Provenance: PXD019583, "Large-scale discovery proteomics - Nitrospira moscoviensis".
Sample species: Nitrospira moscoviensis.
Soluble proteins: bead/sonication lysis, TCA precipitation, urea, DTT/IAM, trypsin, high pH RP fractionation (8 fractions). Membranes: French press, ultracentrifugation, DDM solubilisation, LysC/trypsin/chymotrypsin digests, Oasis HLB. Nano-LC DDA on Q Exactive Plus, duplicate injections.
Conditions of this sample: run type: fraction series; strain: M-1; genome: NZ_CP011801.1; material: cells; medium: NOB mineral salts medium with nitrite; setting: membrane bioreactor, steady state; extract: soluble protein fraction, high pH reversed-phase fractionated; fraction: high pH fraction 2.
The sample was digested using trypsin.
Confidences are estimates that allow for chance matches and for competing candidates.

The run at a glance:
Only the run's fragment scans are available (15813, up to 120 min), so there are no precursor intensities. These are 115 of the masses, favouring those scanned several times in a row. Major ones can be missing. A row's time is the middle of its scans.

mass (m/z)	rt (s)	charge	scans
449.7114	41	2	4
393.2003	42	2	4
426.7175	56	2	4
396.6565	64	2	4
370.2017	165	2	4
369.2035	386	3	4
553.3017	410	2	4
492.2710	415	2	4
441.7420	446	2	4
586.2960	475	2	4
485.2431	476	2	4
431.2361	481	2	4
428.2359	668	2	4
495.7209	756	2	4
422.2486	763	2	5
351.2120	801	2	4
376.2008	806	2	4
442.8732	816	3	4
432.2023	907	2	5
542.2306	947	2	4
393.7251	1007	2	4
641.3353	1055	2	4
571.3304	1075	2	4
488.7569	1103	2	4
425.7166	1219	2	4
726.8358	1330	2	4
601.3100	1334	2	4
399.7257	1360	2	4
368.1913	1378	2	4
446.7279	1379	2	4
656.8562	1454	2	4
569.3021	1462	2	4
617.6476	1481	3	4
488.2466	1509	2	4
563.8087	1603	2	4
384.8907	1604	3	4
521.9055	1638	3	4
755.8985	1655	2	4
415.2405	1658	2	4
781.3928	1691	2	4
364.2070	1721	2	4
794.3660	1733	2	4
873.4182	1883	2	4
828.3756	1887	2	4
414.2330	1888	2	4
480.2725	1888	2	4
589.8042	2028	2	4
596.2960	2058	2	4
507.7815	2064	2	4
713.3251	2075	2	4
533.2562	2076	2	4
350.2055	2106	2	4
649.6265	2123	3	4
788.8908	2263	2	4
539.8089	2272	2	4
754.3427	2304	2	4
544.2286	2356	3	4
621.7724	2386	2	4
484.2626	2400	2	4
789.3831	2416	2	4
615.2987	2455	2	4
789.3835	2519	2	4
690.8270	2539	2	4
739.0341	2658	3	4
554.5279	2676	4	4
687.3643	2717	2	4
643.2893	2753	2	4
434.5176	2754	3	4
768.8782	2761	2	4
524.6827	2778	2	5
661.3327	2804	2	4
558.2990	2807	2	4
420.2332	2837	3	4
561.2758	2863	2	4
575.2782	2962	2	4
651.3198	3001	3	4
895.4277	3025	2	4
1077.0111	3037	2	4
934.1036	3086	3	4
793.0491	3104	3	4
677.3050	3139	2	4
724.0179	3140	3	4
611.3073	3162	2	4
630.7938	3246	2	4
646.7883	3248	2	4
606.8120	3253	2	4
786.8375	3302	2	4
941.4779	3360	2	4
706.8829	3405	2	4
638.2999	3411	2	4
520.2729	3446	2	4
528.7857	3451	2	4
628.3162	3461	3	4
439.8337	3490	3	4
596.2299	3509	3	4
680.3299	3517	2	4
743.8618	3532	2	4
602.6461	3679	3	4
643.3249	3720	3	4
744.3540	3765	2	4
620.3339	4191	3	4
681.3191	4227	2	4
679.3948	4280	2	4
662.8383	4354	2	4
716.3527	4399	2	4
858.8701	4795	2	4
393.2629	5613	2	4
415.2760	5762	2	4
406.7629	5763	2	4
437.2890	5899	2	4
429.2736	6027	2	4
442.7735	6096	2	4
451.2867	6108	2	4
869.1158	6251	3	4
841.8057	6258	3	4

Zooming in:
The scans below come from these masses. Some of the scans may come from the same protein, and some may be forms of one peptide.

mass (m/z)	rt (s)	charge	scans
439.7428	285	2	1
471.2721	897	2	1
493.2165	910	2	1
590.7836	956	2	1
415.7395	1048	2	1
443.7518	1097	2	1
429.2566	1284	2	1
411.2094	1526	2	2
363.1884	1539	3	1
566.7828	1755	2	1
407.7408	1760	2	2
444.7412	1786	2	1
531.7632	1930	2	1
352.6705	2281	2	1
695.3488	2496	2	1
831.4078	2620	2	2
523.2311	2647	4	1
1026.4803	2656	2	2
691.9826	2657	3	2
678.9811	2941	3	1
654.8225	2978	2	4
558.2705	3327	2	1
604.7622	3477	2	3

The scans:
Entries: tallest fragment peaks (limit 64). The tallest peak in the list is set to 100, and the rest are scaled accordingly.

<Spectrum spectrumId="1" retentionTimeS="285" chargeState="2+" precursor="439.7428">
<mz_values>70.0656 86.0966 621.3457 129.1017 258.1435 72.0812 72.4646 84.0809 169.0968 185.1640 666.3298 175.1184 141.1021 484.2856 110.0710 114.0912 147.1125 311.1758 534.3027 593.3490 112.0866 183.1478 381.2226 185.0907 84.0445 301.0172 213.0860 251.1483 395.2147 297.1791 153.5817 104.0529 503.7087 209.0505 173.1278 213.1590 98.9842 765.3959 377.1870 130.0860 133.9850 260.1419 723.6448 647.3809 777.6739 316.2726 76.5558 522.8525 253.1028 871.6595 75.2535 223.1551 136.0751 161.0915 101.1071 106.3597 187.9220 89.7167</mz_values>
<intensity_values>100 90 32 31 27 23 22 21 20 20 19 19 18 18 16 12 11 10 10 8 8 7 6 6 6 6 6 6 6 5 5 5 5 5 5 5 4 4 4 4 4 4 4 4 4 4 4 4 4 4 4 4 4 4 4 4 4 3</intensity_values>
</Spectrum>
Marked peaks: y2 +AA (161.0915) | y3 +P (258.1435) | y6 +DRH (666.3298) | y7 +V (765.3959) | b2 +LV (213.1590) | b4 +DR (484.2856) | b5 +H (621.3457) | b5++ (311.1758) | a2 (185.1640) | a5 (593.3490) | int(PA-CO) (141.1021) | int(PA) (169.0968) | immonium P (70.0656) | immonium V (72.0812) | immonium L/I (86.0966) | immonium H (110.0710) | immonium R-NH3 (112.0866)
Call: LVDRHPAA - very high, 99%
Source protein: Putative Universal stress protein (NITMOv2_2991, A0A0K2GEL7)

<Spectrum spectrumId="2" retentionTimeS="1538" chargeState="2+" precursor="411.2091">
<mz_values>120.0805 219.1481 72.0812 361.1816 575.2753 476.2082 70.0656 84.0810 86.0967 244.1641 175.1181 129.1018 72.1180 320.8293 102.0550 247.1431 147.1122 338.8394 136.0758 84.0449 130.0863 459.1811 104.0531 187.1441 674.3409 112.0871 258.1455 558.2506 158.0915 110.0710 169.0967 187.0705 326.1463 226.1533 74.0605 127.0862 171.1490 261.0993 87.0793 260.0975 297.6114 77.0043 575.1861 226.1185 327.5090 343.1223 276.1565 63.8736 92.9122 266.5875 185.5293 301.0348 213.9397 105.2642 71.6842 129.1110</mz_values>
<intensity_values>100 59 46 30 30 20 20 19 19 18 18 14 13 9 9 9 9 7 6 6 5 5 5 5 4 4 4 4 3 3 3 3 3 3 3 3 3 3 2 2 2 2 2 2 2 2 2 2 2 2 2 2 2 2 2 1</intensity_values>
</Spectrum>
Marked peaks: no assignments
Call: not identified

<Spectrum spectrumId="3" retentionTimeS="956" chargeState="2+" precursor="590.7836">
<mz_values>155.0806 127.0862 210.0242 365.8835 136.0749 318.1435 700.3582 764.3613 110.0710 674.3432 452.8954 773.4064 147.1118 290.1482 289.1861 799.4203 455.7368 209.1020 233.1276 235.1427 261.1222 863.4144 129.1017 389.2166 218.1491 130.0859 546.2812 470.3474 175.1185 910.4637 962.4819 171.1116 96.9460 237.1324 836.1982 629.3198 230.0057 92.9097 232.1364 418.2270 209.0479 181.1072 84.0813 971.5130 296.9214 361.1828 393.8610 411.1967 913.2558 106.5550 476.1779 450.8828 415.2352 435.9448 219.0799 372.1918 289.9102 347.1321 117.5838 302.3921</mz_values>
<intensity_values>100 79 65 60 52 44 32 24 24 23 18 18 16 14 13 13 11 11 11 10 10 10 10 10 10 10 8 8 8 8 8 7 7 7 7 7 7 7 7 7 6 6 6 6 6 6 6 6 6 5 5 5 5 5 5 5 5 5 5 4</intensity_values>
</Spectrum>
Marked peaks: y1 +K (147.1118) | y2 +A (218.1491) | y3 +A (289.1861) | y4 +E (418.2270) | y5 +Q (546.2812) | y7 +AM[+15.9949] (764.3613) | y8 +V (863.4144) | b2 +GP (155.0806) | b3 +Y (318.1435) | y1-H2O (129.1017) | y1-NH3 (130.0859) | y6-CH4SO (629.3198) | y7-CH4SO (700.3582) | a2 (127.0862) | a3 (290.1482) | int(VA) (171.1116) | int(AM[+15.9949]) (219.0799) | int(PY-CO) (233.1276) | int(PY) (261.1222) | int(AM[+15.9949]QE) (476.1779) | immonium K-NH3 (84.0813) | immonium Y (136.0749)
Call: GPYVAM[+15.9949]QEAAK - very high, 99%
Source protein: Putative oxidoreductase (NITMOv2_0018, A0A0K2G7A5)

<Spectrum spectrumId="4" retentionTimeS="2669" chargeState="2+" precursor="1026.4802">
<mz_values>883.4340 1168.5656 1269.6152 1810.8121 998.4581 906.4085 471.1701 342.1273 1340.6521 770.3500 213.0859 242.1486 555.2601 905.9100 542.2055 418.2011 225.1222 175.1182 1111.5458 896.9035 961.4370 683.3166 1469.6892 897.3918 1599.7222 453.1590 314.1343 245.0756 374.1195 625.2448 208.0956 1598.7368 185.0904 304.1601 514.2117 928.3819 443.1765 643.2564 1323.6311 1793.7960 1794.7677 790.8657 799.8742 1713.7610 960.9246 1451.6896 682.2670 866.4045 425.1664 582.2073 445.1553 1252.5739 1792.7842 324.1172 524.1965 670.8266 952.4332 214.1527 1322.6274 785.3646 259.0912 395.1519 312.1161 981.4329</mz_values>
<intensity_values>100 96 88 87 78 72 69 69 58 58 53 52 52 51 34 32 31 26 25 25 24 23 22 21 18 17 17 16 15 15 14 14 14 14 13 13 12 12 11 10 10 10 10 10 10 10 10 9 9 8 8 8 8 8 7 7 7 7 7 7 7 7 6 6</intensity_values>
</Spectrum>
Marked peaks: y1 +R (175.1182) | y2 +E (304.1601) | y3 +N (418.2011) | y4 +H (555.2601) | y5 +Q (683.3166) | y6 +S (770.3500) | y7 +L (883.4340) | y8 +D (998.4581) | y9 +L (1111.5458) | y10 +G (1168.5656) | y11 +T (1269.6152) | y12 +A (1340.6521) | y12++ (670.8266) | y13 +E (1469.6892) | y14 +E (1598.7368) | y14++ (799.8742) | y15 +D (1713.7610) | y16 +P (1810.8121) | y16++ (905.9100) | b2 +IQ (242.1486) | y8-NH3 (981.4329) | y12-H2O (1322.6274) | y12-NH3 (1323.6311) | y13-H2O (1451.6896) | y14-H2O++ (790.8657) | y16-NH3 (1793.7960) | y16-H2O++ (896.9035) | y16-NH3++ (897.3918) | y17-H2O++ (960.9246) | b2-NH3 (225.1222) | a2 (214.1527) | int(PD-CO) (185.0904) | int(PD) (213.0859) | int(DE) (245.0756) | int(EE) (259.0912) | int(PDE-H2O) (324.1172) | int(PDE) (342.1273) | int(DEE) (374.1195) | int(DEEA) (445.1553) | int(PDEE) (471.1701) | int(PDEEA) (542.2055) | int(PDEEAT) (643.2564) | y16++ 13C (906.4085)
Call: IQPDEEATGLDLSQHNER - very high, 99%
Source protein: Ammonium transporter (amtB, A0A0K2G9S7)

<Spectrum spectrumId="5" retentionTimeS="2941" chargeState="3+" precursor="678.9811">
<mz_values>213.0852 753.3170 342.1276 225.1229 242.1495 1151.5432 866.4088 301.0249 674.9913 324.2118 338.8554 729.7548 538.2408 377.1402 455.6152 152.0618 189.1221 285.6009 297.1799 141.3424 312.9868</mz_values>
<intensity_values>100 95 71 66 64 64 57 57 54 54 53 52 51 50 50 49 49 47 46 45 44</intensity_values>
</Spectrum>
Marked peaks: y4 (538.2408) | y7 +LSQ (866.4088) | y10 +GLD (1151.5432) | b2 +IQ (242.1495) | b2-NH3 (225.1229) | int(PDE) (342.1276)
Call: IQPDEEATGLDLSQHN[-17.0265]ER - very low, 35%
Source protein: Ammonium transporter (amtB, A0A0K2G9S7), if the peptide is right

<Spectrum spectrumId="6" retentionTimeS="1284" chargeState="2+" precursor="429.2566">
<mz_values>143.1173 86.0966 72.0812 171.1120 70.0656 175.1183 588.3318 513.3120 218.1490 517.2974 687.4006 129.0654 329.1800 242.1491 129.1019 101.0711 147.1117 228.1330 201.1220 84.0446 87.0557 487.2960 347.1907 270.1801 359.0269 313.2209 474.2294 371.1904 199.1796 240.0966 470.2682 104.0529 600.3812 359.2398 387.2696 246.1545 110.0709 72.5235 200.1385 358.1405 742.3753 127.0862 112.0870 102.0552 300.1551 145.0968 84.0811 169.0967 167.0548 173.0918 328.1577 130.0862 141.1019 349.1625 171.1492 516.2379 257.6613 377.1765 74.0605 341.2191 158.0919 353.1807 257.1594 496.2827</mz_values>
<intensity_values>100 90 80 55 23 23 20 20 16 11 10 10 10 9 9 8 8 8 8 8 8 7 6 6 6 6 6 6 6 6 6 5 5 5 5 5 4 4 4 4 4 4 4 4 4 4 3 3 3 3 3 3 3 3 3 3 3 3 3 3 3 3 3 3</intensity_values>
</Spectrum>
Marked peaks: y1 +K (147.1117) | y2 +A (218.1490) | y3 +E (347.1907) | y5 +GI (517.2974) | y6 +A (588.3318) | y7 +V (687.4006) | b2 +AV (171.1120) | b3 +V (270.1801) | b4 +A (341.2191) | y1-H2O (129.1019) | y1-NH3 (130.0862) | y2-H2O (200.1385) | y2-NH3 (201.1220) | y3-H2O (329.1800) | a2 (143.1173) | a4 (313.2209) | int(AG-CO) (101.0711) | int(AG) (129.0654) | int(VAG) (228.1330) | int(AGI) (242.1491) | int(GIE) (300.1551) | int(AGIE) (371.1904) | immonium V (72.0812) | immonium E-H2O (84.0446) | immonium K-NH3 (84.0811) | immonium L/I (86.0966) | immonium E (102.0552)
Call: AVVAGIEAK - very high, 99%
Source protein: Putative oxidoreductase (NITMOv2_0018, A0A0K2G7A5)

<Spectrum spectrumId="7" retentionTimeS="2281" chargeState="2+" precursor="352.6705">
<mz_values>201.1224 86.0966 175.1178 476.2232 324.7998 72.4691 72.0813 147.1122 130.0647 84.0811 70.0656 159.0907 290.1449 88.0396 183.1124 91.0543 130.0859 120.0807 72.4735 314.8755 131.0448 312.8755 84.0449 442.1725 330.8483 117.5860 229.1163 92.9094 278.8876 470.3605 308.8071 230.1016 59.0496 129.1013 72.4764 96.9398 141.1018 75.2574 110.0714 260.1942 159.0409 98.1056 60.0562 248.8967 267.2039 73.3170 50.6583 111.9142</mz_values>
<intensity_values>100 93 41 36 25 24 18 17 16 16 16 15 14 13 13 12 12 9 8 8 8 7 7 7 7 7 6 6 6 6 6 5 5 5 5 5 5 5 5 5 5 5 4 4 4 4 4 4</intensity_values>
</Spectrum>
Marked peaks: no assignments
Call: none found

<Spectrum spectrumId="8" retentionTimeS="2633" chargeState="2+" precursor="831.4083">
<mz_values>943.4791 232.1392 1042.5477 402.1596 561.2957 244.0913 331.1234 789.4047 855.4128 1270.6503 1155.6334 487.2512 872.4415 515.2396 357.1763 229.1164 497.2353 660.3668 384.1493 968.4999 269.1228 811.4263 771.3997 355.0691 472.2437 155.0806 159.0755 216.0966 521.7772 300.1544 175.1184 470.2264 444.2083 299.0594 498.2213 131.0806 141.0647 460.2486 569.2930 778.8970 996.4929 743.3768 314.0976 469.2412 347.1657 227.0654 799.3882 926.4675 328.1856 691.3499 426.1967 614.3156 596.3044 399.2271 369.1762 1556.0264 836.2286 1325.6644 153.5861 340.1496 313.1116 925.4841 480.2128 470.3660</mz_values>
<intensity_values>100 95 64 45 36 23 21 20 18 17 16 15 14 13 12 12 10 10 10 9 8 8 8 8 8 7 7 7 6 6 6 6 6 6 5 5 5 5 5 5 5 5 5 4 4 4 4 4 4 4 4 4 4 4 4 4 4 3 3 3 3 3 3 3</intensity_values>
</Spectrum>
Marked peaks: no assignments
Call: unassigned

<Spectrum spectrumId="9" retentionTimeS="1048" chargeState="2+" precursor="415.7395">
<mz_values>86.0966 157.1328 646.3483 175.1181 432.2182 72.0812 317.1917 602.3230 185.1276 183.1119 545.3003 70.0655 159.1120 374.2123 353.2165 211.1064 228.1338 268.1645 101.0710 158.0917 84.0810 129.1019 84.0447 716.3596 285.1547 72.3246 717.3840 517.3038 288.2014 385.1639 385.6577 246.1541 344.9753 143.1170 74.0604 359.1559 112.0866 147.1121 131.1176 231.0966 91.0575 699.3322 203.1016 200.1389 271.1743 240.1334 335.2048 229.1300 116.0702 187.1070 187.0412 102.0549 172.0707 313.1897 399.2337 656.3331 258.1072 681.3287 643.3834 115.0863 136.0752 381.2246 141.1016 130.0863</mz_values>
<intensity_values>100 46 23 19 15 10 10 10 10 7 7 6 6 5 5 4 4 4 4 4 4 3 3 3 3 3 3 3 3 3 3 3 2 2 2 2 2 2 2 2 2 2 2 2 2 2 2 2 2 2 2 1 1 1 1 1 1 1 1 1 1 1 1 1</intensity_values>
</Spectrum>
Marked peaks: y1 +R (175.1181) | y2 +I (288.2014) | y4 +EQ (545.3003) | y5 +T (646.3483) | b2 +AI (185.1276) | y1-NH3 (158.0917) | y2-NH3 (271.1743) | y3-NH3 (399.2337) | b3-H2O (268.1645) | a2 (157.1328) | int(TE-CO) (203.1016) | int(TE) (231.0966) | int(EQ) (258.1072) | int(TEQ) (359.1559) | immonium T (74.0604) | immonium E-H2O (84.0447) | immonium L/I (86.0966) | immonium Q (101.0710) | immonium E (102.0549) | immonium R-NH3 (112.0866)
Call: AITEQIR - low, 60%
Another precursor seems to contribute: LNGIDAAR, 2+, precursor 415.23. Ions: b2 (228.1338) | y2 (246.1541) | b3 (285.1547) | y3 (317.1917) | y4 (432.2182) | y6 (602.3230) | y7 (716.3596)

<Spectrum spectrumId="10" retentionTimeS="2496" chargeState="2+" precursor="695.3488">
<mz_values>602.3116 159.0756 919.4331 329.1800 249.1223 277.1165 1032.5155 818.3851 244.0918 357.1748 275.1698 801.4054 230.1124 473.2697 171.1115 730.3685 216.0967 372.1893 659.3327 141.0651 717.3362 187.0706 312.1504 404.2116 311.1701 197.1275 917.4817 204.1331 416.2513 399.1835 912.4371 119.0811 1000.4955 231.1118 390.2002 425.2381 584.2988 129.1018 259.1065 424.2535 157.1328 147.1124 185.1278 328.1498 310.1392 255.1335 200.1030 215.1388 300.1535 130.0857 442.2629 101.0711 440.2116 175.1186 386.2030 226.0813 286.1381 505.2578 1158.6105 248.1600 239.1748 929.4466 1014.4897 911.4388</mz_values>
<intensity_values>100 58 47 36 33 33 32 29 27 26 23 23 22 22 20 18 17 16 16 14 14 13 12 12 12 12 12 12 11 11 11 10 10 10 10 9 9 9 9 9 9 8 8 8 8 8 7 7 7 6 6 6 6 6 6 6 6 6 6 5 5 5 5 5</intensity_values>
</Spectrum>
Marked peaks: y1 +K (147.1124) | y2 +T (248.1600) | y4 +PA (416.2513) | y5 +G (473.2697) | y6 +E (602.3116) | y7 +G (659.3327) | y8 +A (730.3685) | y9 +A (801.4054) | y11 +AQ (1000.4955) | b2 +EF (277.1165) | b3 +L (390.2002) | y1-H2O (129.1018) | y1-NH3 (130.0857) | y6-H2O (584.2988) | y8-NH3++ (357.1748) | y10-NH3 (912.4371) | b2-H2O (259.1065) | b3-H2O (372.1893) | a2 (249.1223) | int(AAG) (200.1030) | int(GEG-H2O) (226.0813) | int(GEG) (244.0918) | immonium Q (101.0711)
Call: EFLAQAAGEGPATK - very high, 99%
Source protein: UDP-N-acetylglucosamine--N-acetylmuramyl-(pentapeptide) pyrophosphoryl-undecaprenol N-acetylglucosamine transferase (murG, A0A0K2G7X5)

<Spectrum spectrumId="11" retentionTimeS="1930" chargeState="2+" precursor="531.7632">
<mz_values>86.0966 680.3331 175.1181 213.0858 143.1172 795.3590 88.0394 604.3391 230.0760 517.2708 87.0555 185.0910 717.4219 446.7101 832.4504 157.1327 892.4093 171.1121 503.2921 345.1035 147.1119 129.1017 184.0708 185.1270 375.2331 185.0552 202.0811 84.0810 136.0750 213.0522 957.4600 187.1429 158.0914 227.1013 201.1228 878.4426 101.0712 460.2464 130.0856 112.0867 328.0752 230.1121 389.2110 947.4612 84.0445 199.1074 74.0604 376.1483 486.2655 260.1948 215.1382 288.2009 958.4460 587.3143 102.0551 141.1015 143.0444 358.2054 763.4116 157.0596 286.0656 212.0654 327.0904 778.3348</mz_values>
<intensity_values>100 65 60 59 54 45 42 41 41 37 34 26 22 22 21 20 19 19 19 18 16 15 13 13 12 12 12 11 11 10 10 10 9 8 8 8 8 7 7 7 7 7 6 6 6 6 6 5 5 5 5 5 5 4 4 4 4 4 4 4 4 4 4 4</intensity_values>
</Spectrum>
Marked peaks: y1 +R (175.1181) | y3 +VD (389.2110) | y4 +A (460.2464) | y5 +G (517.2708) | y6 +Y (680.3331) | y7 +D (795.3590) | y8 +P (892.4093) | y8++ (446.7101) | b2 +AV (171.1121) | y1-NH3 (158.0914) | y7-NH3 (778.3348) | a2 (143.1172) | int(PDY) (376.1483) | immonium D (88.0394) | immonium R-NH3 (112.0867) | immonium Y (136.0750)
Call: AVPDYGAVDR - very high, 99%
Source protein: UDP-N-acetylmuramoylalanine--D-glutamate ligase (murD, A0A0K2G7V7)
Another precursor seems to contribute: NDDLTQSLR, 2+, precursor 531.26. Ions: b2 (230.0760) | y2 (288.2009) | b3 (345.1035) | y3 (375.2331) | y4 (503.2921) | y5 (604.3391) | y6 (717.4219) | y7 (832.4504)

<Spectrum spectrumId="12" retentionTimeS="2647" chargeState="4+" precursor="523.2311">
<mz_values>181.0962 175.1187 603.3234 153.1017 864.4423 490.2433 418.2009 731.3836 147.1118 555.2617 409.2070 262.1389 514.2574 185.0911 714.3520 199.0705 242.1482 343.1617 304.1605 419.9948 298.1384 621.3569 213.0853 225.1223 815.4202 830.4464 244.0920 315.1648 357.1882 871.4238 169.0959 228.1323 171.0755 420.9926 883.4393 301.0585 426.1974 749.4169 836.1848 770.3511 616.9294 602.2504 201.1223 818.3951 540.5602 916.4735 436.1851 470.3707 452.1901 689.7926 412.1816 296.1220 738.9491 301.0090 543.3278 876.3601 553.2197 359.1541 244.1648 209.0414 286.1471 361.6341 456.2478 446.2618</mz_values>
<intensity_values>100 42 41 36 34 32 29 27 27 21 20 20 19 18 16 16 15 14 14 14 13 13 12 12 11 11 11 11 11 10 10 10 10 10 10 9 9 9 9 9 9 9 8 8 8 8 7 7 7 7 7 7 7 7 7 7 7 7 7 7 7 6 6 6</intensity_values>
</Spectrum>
Compared with scan 4, the neutral mass is about 37.95 Da heavier. Shared peaks include that scan's b2, y1, y2, y3, y4, y6 and y7. Shifted by that mass, divided by the ion's charge: scan 4's y12++ to 689.7926.
Marked peaks: y1 +R (175.1187) | y2 +E (304.1605) | y3 +N (418.2009) | y4 +H (555.2617) | y6 +SQ (770.3511) | y7 +L (883.4393) | y12++ (689.7926) | y15++ +DEE (876.3601) | y16+++ +P (616.9294) | b2 +IQ (242.1482) | y2-H2O (286.1471) | b2-NH3 (225.1223)
Call: IQPDEEATGLDLSQHNER with a calcium ion in place of two protons (+37.947 Da) (unlocalised) - high, 90%
Source protein: Ammonium transporter (amtB, A0A0K2G9S7)

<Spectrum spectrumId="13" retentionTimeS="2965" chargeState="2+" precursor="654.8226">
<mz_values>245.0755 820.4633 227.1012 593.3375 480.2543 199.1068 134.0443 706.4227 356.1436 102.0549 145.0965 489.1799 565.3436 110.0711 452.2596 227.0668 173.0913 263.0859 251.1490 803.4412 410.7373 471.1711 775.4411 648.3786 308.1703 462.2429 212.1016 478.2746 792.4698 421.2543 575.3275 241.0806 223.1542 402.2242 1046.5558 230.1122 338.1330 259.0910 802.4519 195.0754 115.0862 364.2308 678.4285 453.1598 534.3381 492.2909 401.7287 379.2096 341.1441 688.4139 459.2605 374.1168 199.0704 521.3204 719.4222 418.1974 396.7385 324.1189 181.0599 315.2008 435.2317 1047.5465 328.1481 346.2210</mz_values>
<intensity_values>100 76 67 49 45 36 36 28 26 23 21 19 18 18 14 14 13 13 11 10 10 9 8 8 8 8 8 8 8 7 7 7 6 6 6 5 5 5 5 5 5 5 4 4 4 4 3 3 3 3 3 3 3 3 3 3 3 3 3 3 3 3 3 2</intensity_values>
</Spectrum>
Marked peaks: y1 +D (134.0443) | y2 +E (263.0859) | y4 +PE (489.1799) | b2 +TA (173.0913) | b3 +G (230.1122) | b5 +LH (480.2543) | b6 +I (593.3375) | b7 +I (706.4227) | b8 +N (820.4633) | b8++ (410.7373) | b9++ +P (459.2605) | b10 +E (1046.5558) | y2-H2O (245.0755) | y3-H2O (374.1168) | y4-H2O (471.1711) | b3-H2O (212.1016) | b5-H2O (462.2429) | b6-H2O (575.3275) | b7-H2O (688.4139) | b8-H2O (802.4519) | b8-NH3 (803.4412) | b8-H2O++ (401.7287) | b8-NH3++ (402.2242) | a2 (145.0965) | a5 (452.2596) | a6 (565.3436) | a7 (678.4285) | a8 (792.4698) | int(PE-CO) (199.1068) | int(LH-CO) (223.1542) | int(PE) (227.1012) | int(EE-H2O) (241.0806) | int(LH) (251.1490) | int(EE) (259.0910) | int(GLH) (308.1703) | int(PEE-H2O) (338.1330) | int(NPE) (341.1441) | int(PEE) (356.1436) | int(LHI) (364.2308) | int(AGLH) (379.2096) | int(GLHI) (421.2543) | int(HIIN) (478.2746) | immonium E (102.0549) | immonium H (110.0711)
Call: TAGLHIINPEED - very high, 99%
Source protein: PIN domain-containing protein (NITMOv2_3173, A0A0K2GG26)

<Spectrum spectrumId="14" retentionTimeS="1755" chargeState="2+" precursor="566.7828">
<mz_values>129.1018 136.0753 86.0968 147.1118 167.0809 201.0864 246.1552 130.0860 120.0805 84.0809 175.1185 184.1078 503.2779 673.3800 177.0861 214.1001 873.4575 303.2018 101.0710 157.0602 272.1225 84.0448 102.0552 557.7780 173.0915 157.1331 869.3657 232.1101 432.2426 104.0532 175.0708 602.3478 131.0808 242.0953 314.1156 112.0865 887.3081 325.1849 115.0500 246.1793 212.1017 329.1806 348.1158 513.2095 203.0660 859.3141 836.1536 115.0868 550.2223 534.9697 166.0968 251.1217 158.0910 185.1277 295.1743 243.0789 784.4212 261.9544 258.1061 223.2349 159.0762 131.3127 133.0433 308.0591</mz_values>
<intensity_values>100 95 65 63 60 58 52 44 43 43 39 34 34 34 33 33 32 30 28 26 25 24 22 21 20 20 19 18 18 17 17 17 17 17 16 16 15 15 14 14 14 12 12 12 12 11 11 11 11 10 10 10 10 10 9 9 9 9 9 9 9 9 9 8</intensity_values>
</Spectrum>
Marked peaks: y1 +K (147.1118) | y2 +V (246.1793) | y3 +G (303.2018) | y4 +E (432.2426) | y5 +A (503.2779) | y6 +V (602.3478) | y7 +A (673.3800) | y9 +AE (873.4575) | y1-H2O (129.1018) | y1-NH3 (130.0860) | y8-H2O (784.4212) | b2-H2O (242.0953) | b2-NH3 (243.0789) | b3-NH3 (314.1156) | b5-H2O (513.2095) | b9-H2O (869.3657) | a1 (101.0710) | a2 (232.1101) | prec-H2O++ (557.7780) | int(AEG) (258.1061) | int(AEA) (272.1225) | immonium E-H2O (84.0448) | immonium K-NH3 (84.0809) | immonium E (102.0552) | immonium M (104.0532)
Call: QMAEAVAEGVK - very high, 99%
Source protein: NAD(P)H:quinone oxidoreductase WrbA (wrbA, A0A0K2GHB0)

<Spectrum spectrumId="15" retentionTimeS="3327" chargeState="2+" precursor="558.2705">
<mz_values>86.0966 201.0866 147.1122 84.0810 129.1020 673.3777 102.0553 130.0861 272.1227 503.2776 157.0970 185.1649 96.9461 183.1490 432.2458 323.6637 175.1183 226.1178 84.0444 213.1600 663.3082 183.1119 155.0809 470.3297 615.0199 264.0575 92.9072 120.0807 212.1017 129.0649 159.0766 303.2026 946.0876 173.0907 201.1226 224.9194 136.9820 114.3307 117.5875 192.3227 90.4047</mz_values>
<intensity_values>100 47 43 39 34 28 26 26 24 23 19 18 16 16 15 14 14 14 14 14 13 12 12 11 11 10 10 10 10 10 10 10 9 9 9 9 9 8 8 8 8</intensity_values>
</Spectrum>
Against scan 14, this peptide measures about 17.02 Da lighter. Shared peaks include scan 14's y1, y3, y4, y5 and y7.
Marked peaks: y1 +K (147.1122) | y3 +GV (303.2026) | y4 +E (432.2458) | y5 +A (503.2776) | y7 +AV (673.3777) | y1-H2O (129.1020) | y1-NH3 (130.0861) | a1 (84.0444) | int(AEA) (272.1227) | immonium K-NH3 (84.0810) | immonium E (102.0553)
Call: [-17.0265]-QMAEAVAEGVK - very high, 99%
Source protein: NAD(P)H:quinone oxidoreductase WrbA (wrbA, A0A0K2GHB0)

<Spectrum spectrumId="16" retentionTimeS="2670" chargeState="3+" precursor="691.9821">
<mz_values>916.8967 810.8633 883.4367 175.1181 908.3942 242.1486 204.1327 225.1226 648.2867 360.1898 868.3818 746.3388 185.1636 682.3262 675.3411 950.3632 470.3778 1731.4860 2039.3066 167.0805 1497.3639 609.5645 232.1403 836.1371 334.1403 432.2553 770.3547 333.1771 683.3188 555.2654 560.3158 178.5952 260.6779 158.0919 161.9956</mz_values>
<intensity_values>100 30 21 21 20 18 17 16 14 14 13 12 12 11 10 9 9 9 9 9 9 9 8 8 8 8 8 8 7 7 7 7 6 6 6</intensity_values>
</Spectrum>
Compared with scan 4, this peptide measures about 21.98 Da heavier. Recurring here: scan 4's b2, y1, y4, y5, y6 and y7. Moved by the same mass, divided by the ion's charge: scan 4's y14++ to 810.8633, y16++ to 916.8967.
Marked peaks: y1 +R (175.1181) | y4 +HNE (555.2654) | y5 +Q (683.3188) | y6 +S (770.3547) | y7 +L (883.4367) | y13++ (746.3388) | y14++ +E (810.8633) | y15++ +D (868.3818) | y16++ +P (916.8967) | b2 +IQ (242.1486) | y1-NH3 (158.0919) | y16-NH3++ (908.3942) | b2-NH3 (225.1226)
Call: IQPDEEATGLDLSQHNER, carrying a sodium ion in place of a proton (+21.982 Da) at an undetermined site - high, 90%
Source protein: Ammonium transporter (amtB, A0A0K2G9S7)

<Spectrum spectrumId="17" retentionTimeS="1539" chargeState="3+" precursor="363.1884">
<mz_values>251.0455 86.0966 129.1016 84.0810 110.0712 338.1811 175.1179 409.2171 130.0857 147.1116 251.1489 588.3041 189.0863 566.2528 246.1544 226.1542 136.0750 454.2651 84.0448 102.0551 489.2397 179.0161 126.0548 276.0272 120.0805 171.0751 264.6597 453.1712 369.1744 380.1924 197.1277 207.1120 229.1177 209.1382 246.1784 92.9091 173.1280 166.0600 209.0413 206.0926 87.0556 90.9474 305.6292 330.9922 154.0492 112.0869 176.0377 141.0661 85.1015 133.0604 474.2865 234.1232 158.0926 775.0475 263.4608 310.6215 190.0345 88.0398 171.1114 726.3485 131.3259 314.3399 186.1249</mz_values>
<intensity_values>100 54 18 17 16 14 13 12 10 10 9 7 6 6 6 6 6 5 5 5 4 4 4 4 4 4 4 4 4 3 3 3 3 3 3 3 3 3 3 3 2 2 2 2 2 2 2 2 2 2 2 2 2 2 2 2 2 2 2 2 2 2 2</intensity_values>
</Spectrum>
Marked peaks: y1 +R (175.1179) | y2 +Y (338.1811) | y3 +A (409.2171) | b2 +LH (251.1489) | b3 +E (380.1924) | b5 +AD (566.2528) | y1-NH3 (158.0926) | int(HEAD) (453.1712) | immonium E-H2O (84.0448) | immonium L/I (86.0966) | immonium D (88.0398) | immonium E (102.0551) | immonium H (110.0712) | immonium R-NH3 (112.0869) | immonium Y (136.0750)
Call: LHEADLAYR - very high, 99%
Source protein: Putative Cation efflux system protein CzcB (NITMOv2_3909, A0A0K2GH59)

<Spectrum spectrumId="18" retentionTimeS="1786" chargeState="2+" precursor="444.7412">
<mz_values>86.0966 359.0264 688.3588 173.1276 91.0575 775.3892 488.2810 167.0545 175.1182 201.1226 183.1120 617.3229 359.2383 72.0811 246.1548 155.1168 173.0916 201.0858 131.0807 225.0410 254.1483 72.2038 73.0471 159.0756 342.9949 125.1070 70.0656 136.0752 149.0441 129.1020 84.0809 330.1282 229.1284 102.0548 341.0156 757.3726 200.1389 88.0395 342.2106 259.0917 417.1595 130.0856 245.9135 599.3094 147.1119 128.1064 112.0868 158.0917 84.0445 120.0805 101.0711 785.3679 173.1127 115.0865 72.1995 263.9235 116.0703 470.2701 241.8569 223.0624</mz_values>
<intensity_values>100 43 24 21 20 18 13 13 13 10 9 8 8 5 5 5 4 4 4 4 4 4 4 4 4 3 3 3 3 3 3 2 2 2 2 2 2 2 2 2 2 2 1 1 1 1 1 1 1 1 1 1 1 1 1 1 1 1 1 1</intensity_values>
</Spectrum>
Marked peaks: y1 +R (175.1182) | y2 +A (246.1548) | y3 +L (359.2383) | y4 +E (488.2810) | y5 +E (617.3229) | y6 +A (688.3588) | y7 +S (775.3892) | b2 +LS (201.1226) | y1-NH3 (158.0917) | y2-NH3 (229.1284) | y3-NH3 (342.2106) | y4-H2O (470.2701) | y5-H2O (599.3094) | b2-H2O (183.1120) | b3-H2O (254.1483) | a2 (173.1276) | int(SA-CO) (131.0807) | int(SA) (159.0756) | int(AE-CO) (173.0916) | int(AE) (201.0858) | int(EE) (259.0917) | int(AEE) (330.1282) | int(SAEE) (417.1595) | immonium E-H2O (84.0445) | immonium L/I (86.0966) | immonium E (102.0548) | immonium R-NH3 (112.0868)
Call: LSAEELAR - very high, 99%
Source protein: Putative Cation efflux system protein CzcB (NITMOv2_3909, A0A0K2GH59)

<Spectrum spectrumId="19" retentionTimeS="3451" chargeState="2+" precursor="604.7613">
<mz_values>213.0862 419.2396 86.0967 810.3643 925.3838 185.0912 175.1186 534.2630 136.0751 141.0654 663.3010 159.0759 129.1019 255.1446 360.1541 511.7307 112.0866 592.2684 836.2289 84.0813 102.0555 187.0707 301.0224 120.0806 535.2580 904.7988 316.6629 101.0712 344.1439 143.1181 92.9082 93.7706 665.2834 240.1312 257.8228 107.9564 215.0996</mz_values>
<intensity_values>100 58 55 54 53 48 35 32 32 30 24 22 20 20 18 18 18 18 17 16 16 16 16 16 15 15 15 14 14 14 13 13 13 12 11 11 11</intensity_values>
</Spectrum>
Marked peaks: y1 +R (175.1186) | y3 +FP (419.2396) | y4 +D (534.2630) | y5 +E (663.3010) | y6 +F (810.3643) | y8++ +PD (511.7307) | b2 +AD (187.0707) | y2-NH3 (255.1446) | a2 (159.0759) | int(PDF) (360.1541) | immonium E (102.0555) | immonium R-NH3 (112.0866) | immonium F (120.0806)
Call: ADPDFEDFPR - very high, 99%
Source protein: Putative Universal stress protein (NITMOv2_2991, A0A0K2GEL7)

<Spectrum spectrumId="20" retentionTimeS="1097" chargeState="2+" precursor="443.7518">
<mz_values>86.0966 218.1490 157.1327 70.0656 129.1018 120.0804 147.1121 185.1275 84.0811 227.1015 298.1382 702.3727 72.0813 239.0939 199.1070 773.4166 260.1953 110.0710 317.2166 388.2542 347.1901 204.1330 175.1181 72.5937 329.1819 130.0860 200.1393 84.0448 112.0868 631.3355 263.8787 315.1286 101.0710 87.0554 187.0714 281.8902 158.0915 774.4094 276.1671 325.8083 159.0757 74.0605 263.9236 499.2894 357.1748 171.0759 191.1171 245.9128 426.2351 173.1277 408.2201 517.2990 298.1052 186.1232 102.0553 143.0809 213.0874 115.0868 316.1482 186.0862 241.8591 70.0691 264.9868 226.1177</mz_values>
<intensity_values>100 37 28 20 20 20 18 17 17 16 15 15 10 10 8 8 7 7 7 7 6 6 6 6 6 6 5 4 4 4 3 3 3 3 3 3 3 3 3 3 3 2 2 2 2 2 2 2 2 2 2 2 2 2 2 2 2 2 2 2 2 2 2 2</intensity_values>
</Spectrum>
Marked peaks: y1 +K (147.1121) | y2 +L (260.1953) | y3 +G (317.2166) | y4 +A (388.2542) | y5 +E (517.2990) | y6 +N (631.3355) | y7 +A (702.3727) | y8 +A (773.4166) | b2 +LA (185.1275) | y1-H2O (129.1018) | y1-NH3 (130.0860) | y5-H2O (499.2894) | a2 (157.1327) | int(AA-CO) (115.0868) | int(AA) (143.0809) | int(AN-CO) (158.0915) | int(AN) (186.0862) | int(ANE) (315.1286) | immonium E-H2O (84.0448) | immonium K-NH3 (84.0811) | immonium L/I (86.0966) | immonium N (87.0554) | immonium E (102.0553)
Call: LAANEAGLK - very high, 99%
Source protein: Rhodanese domain-containing protein (NITMOv2_1005, A0A0K2GA36)

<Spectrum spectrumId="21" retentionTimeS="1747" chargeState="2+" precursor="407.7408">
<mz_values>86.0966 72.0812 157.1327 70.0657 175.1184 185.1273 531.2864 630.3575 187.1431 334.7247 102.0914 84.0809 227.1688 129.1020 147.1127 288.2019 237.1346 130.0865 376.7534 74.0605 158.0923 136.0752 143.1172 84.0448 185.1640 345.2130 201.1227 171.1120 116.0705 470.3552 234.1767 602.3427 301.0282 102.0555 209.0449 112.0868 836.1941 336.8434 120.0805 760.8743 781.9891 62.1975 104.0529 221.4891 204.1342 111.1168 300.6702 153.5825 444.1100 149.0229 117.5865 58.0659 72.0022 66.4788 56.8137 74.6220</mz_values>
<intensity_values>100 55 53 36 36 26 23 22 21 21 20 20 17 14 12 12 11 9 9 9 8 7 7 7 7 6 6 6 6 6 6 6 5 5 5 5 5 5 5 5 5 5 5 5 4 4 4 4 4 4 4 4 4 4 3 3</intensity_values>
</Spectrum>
Marked peaks: y1 +R (175.1184) | y2 +L (288.2019) | y4 +NE (531.2864) | y5 +V (630.3575) | b2 +AL (185.1273) | y1-NH3 (158.0923) | a2 (157.1327) | immonium V (72.0812) | immonium E-H2O (84.0448) | immonium L/I (86.0966) | immonium E (102.0555) | immonium R-NH3 (112.0868)
Call: ALVNELR - high, 85%
Source protein: UDP-N-acetylmuramoylalanine--D-glutamate ligase (murD, A0A0K2G7V7)

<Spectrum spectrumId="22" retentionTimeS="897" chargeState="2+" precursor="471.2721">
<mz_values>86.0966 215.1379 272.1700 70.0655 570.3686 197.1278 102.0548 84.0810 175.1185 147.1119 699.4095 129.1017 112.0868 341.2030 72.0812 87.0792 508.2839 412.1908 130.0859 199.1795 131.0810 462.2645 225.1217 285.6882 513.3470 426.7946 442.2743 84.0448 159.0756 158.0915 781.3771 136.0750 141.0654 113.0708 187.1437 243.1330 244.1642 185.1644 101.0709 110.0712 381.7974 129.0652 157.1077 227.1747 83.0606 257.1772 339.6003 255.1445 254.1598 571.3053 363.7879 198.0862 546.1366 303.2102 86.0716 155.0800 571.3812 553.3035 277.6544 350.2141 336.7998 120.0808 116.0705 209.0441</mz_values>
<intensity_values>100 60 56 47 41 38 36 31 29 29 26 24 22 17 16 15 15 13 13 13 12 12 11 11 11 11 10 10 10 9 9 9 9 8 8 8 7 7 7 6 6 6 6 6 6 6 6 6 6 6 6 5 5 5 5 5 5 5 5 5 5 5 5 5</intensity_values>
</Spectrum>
Marked peaks: y1 +K (147.1119) | y2 +R (303.2102) | y4 +PL (513.3470) | y4++ (257.1772) | y5 +G (570.3686) | y5++ (285.6882) | y6 +E (699.4095) | b2 +EL (243.1330) | y1-H2O (129.1017) | y1-NH3 (130.0859) | y6-H2O++ (341.2030) | b2-H2O (225.1217) | a1 (102.0548) | a2 (215.1379) | prec-H2O++ (462.2645) | int(GP) (155.0800) | immonium P (70.0655) | immonium E-H2O (84.0448) | immonium K-NH3 (84.0810) | immonium L/I (86.0966) | immonium R-NH3 (112.0868)
Call: ELEGPLRK - very high, 99%
Source protein: ATPase (AAA+ superfamily) (NITMOv2_3901, A0A0K2GH46)

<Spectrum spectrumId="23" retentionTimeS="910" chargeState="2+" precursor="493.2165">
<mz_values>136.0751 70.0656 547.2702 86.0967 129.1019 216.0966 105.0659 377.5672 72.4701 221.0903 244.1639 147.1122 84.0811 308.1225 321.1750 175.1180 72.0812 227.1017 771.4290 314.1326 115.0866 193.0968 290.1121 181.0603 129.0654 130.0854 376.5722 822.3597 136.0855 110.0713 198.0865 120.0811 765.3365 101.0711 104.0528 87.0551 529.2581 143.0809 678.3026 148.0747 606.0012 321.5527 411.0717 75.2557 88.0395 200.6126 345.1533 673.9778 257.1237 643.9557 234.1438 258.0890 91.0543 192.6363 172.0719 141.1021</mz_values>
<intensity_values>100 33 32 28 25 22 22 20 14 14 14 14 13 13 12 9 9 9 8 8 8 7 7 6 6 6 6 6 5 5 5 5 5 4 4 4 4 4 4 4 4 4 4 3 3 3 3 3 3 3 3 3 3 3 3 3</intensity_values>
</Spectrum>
Marked peaks: y1 +K (147.1122) | y2 +S (234.1438) | y3 +S (321.1750) | y5 +PE (547.2702) | y6 +M (678.3026) | y7 +S (765.3365) | y8 +G (822.3597) | b2 +YG (221.0903) | b3 +S (308.1225) | y1-H2O (129.1019) | y1-NH3 (130.0854) | y5-H2O (529.2581) | b3-H2O (290.1121) | a2 (193.0968) | int(PE) (227.1017) | int(PES) (314.1326) | immonium P (70.0656) | immonium K-NH3 (84.0811) | immonium M (104.0528) | immonium Y (136.0751)
Call: YGSMPESSK - very high, 99%
Source protein: Rhodanese domain-containing protein (NITMOv2_1005, A0A0K2GA36)

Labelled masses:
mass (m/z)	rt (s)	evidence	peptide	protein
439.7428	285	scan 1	LVDRHPAA	Putative Universal stress protein (A0A0K2GEL7)
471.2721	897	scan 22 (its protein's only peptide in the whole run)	ELEGPLRK	ATPase (AAA+ superfamily) (A0A0K2GH46) (rests on one peptide)
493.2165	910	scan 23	YGSMPESSK	Rhodanese domain-containing protein (A0A0K2GA36)
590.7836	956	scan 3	GPYVAM[+15.9949]QEAAK	Putative oxidoreductase (A0A0K2G7A5)
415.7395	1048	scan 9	AITEQIR (uncertain)	-
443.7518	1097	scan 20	LAANEAGLK	Rhodanese domain-containing protein (A0A0K2GA36)
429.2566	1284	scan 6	AVVAGIEAK	Putative oxidoreductase (A0A0K2G7A5)
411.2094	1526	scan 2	unknown	-
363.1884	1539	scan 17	LHEADLAYR	Putative Cation efflux system protein CzcB (A0A0K2GH59)
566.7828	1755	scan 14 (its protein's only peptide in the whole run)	QMAEAVAEGVK	wrbA (rests on one peptide)
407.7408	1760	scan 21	ALVNELR	murD
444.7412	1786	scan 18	LSAEELAR	Putative Cation efflux system protein CzcB (A0A0K2GH59)
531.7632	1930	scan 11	AVPDYGAVDR	murD
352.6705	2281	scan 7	unknown	-
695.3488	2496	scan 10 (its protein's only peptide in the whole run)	EFLAQAAGEGPATK	murG (rests on one peptide)
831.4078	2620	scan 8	unknown	-
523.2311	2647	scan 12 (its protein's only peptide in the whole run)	IQPDEEATGLDLSQHNER and a calcium ion in place of two protons (+37.947 Da), position not fixed by the fragments	amtB (rests on one peptide)
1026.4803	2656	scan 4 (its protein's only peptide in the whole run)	IQPDEEATGLDLSQHNER	amtB (rests on one peptide)
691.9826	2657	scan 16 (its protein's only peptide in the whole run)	IQPDEEATGLDLSQHNER plus a sodium ion in place of a proton (+21.982 Da), site not determined	amtB (rests on one peptide)
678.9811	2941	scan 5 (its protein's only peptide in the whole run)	IQPDEEATGLDLSQHN[-17.0265]ER (only a guess)	amtB, if the peptide is right (rests on one peptide)
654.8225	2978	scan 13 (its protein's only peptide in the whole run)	TAGLHIINPEED	PIN domain-containing protein (A0A0K2GG26) (rests on one peptide)
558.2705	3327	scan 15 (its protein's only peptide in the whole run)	[-17.0265]-QMAEAVAEGVK	wrbA (rests on one peptide)
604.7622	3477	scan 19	ADPDFEDFPR	Putative Universal stress protein (A0A0K2GEL7)

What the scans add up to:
- Scans 1 and 19: 2 peptides of Putative Universal stress protein (NITMOv2_2991, A0A0K2GEL7). These scans cover residues 53-62 and 289-296 of its 296 residues.
- Scans 3 and 6: 2 peptides of Putative oxidoreductase (NITMOv2_0018, A0A0K2G7A5). These scans cover residues 46-54 and 118-128 of its 243 residues.
- Scans 11 and 21: 2 peptides of UDP-N-acetylmuramoylalanine--D-glutamate ligase (murD, A0A0K2G7V7). These scans cover residues 408-417 and 462-468 of its 468 residues.
- Scans 17 and 18: 2 peptides of Putative Cation efflux system protein CzcB (NITMOv2_3909, A0A0K2GH59). These scans cover residues 54-61 and 141-149 of its 400 residues.
- Scans 20 and 23: 2 peptides of Rhodanese domain-containing protein (NITMOv2_1005, A0A0K2GA36). These scans cover residues 575-583 and 827-835 of its 933 residues.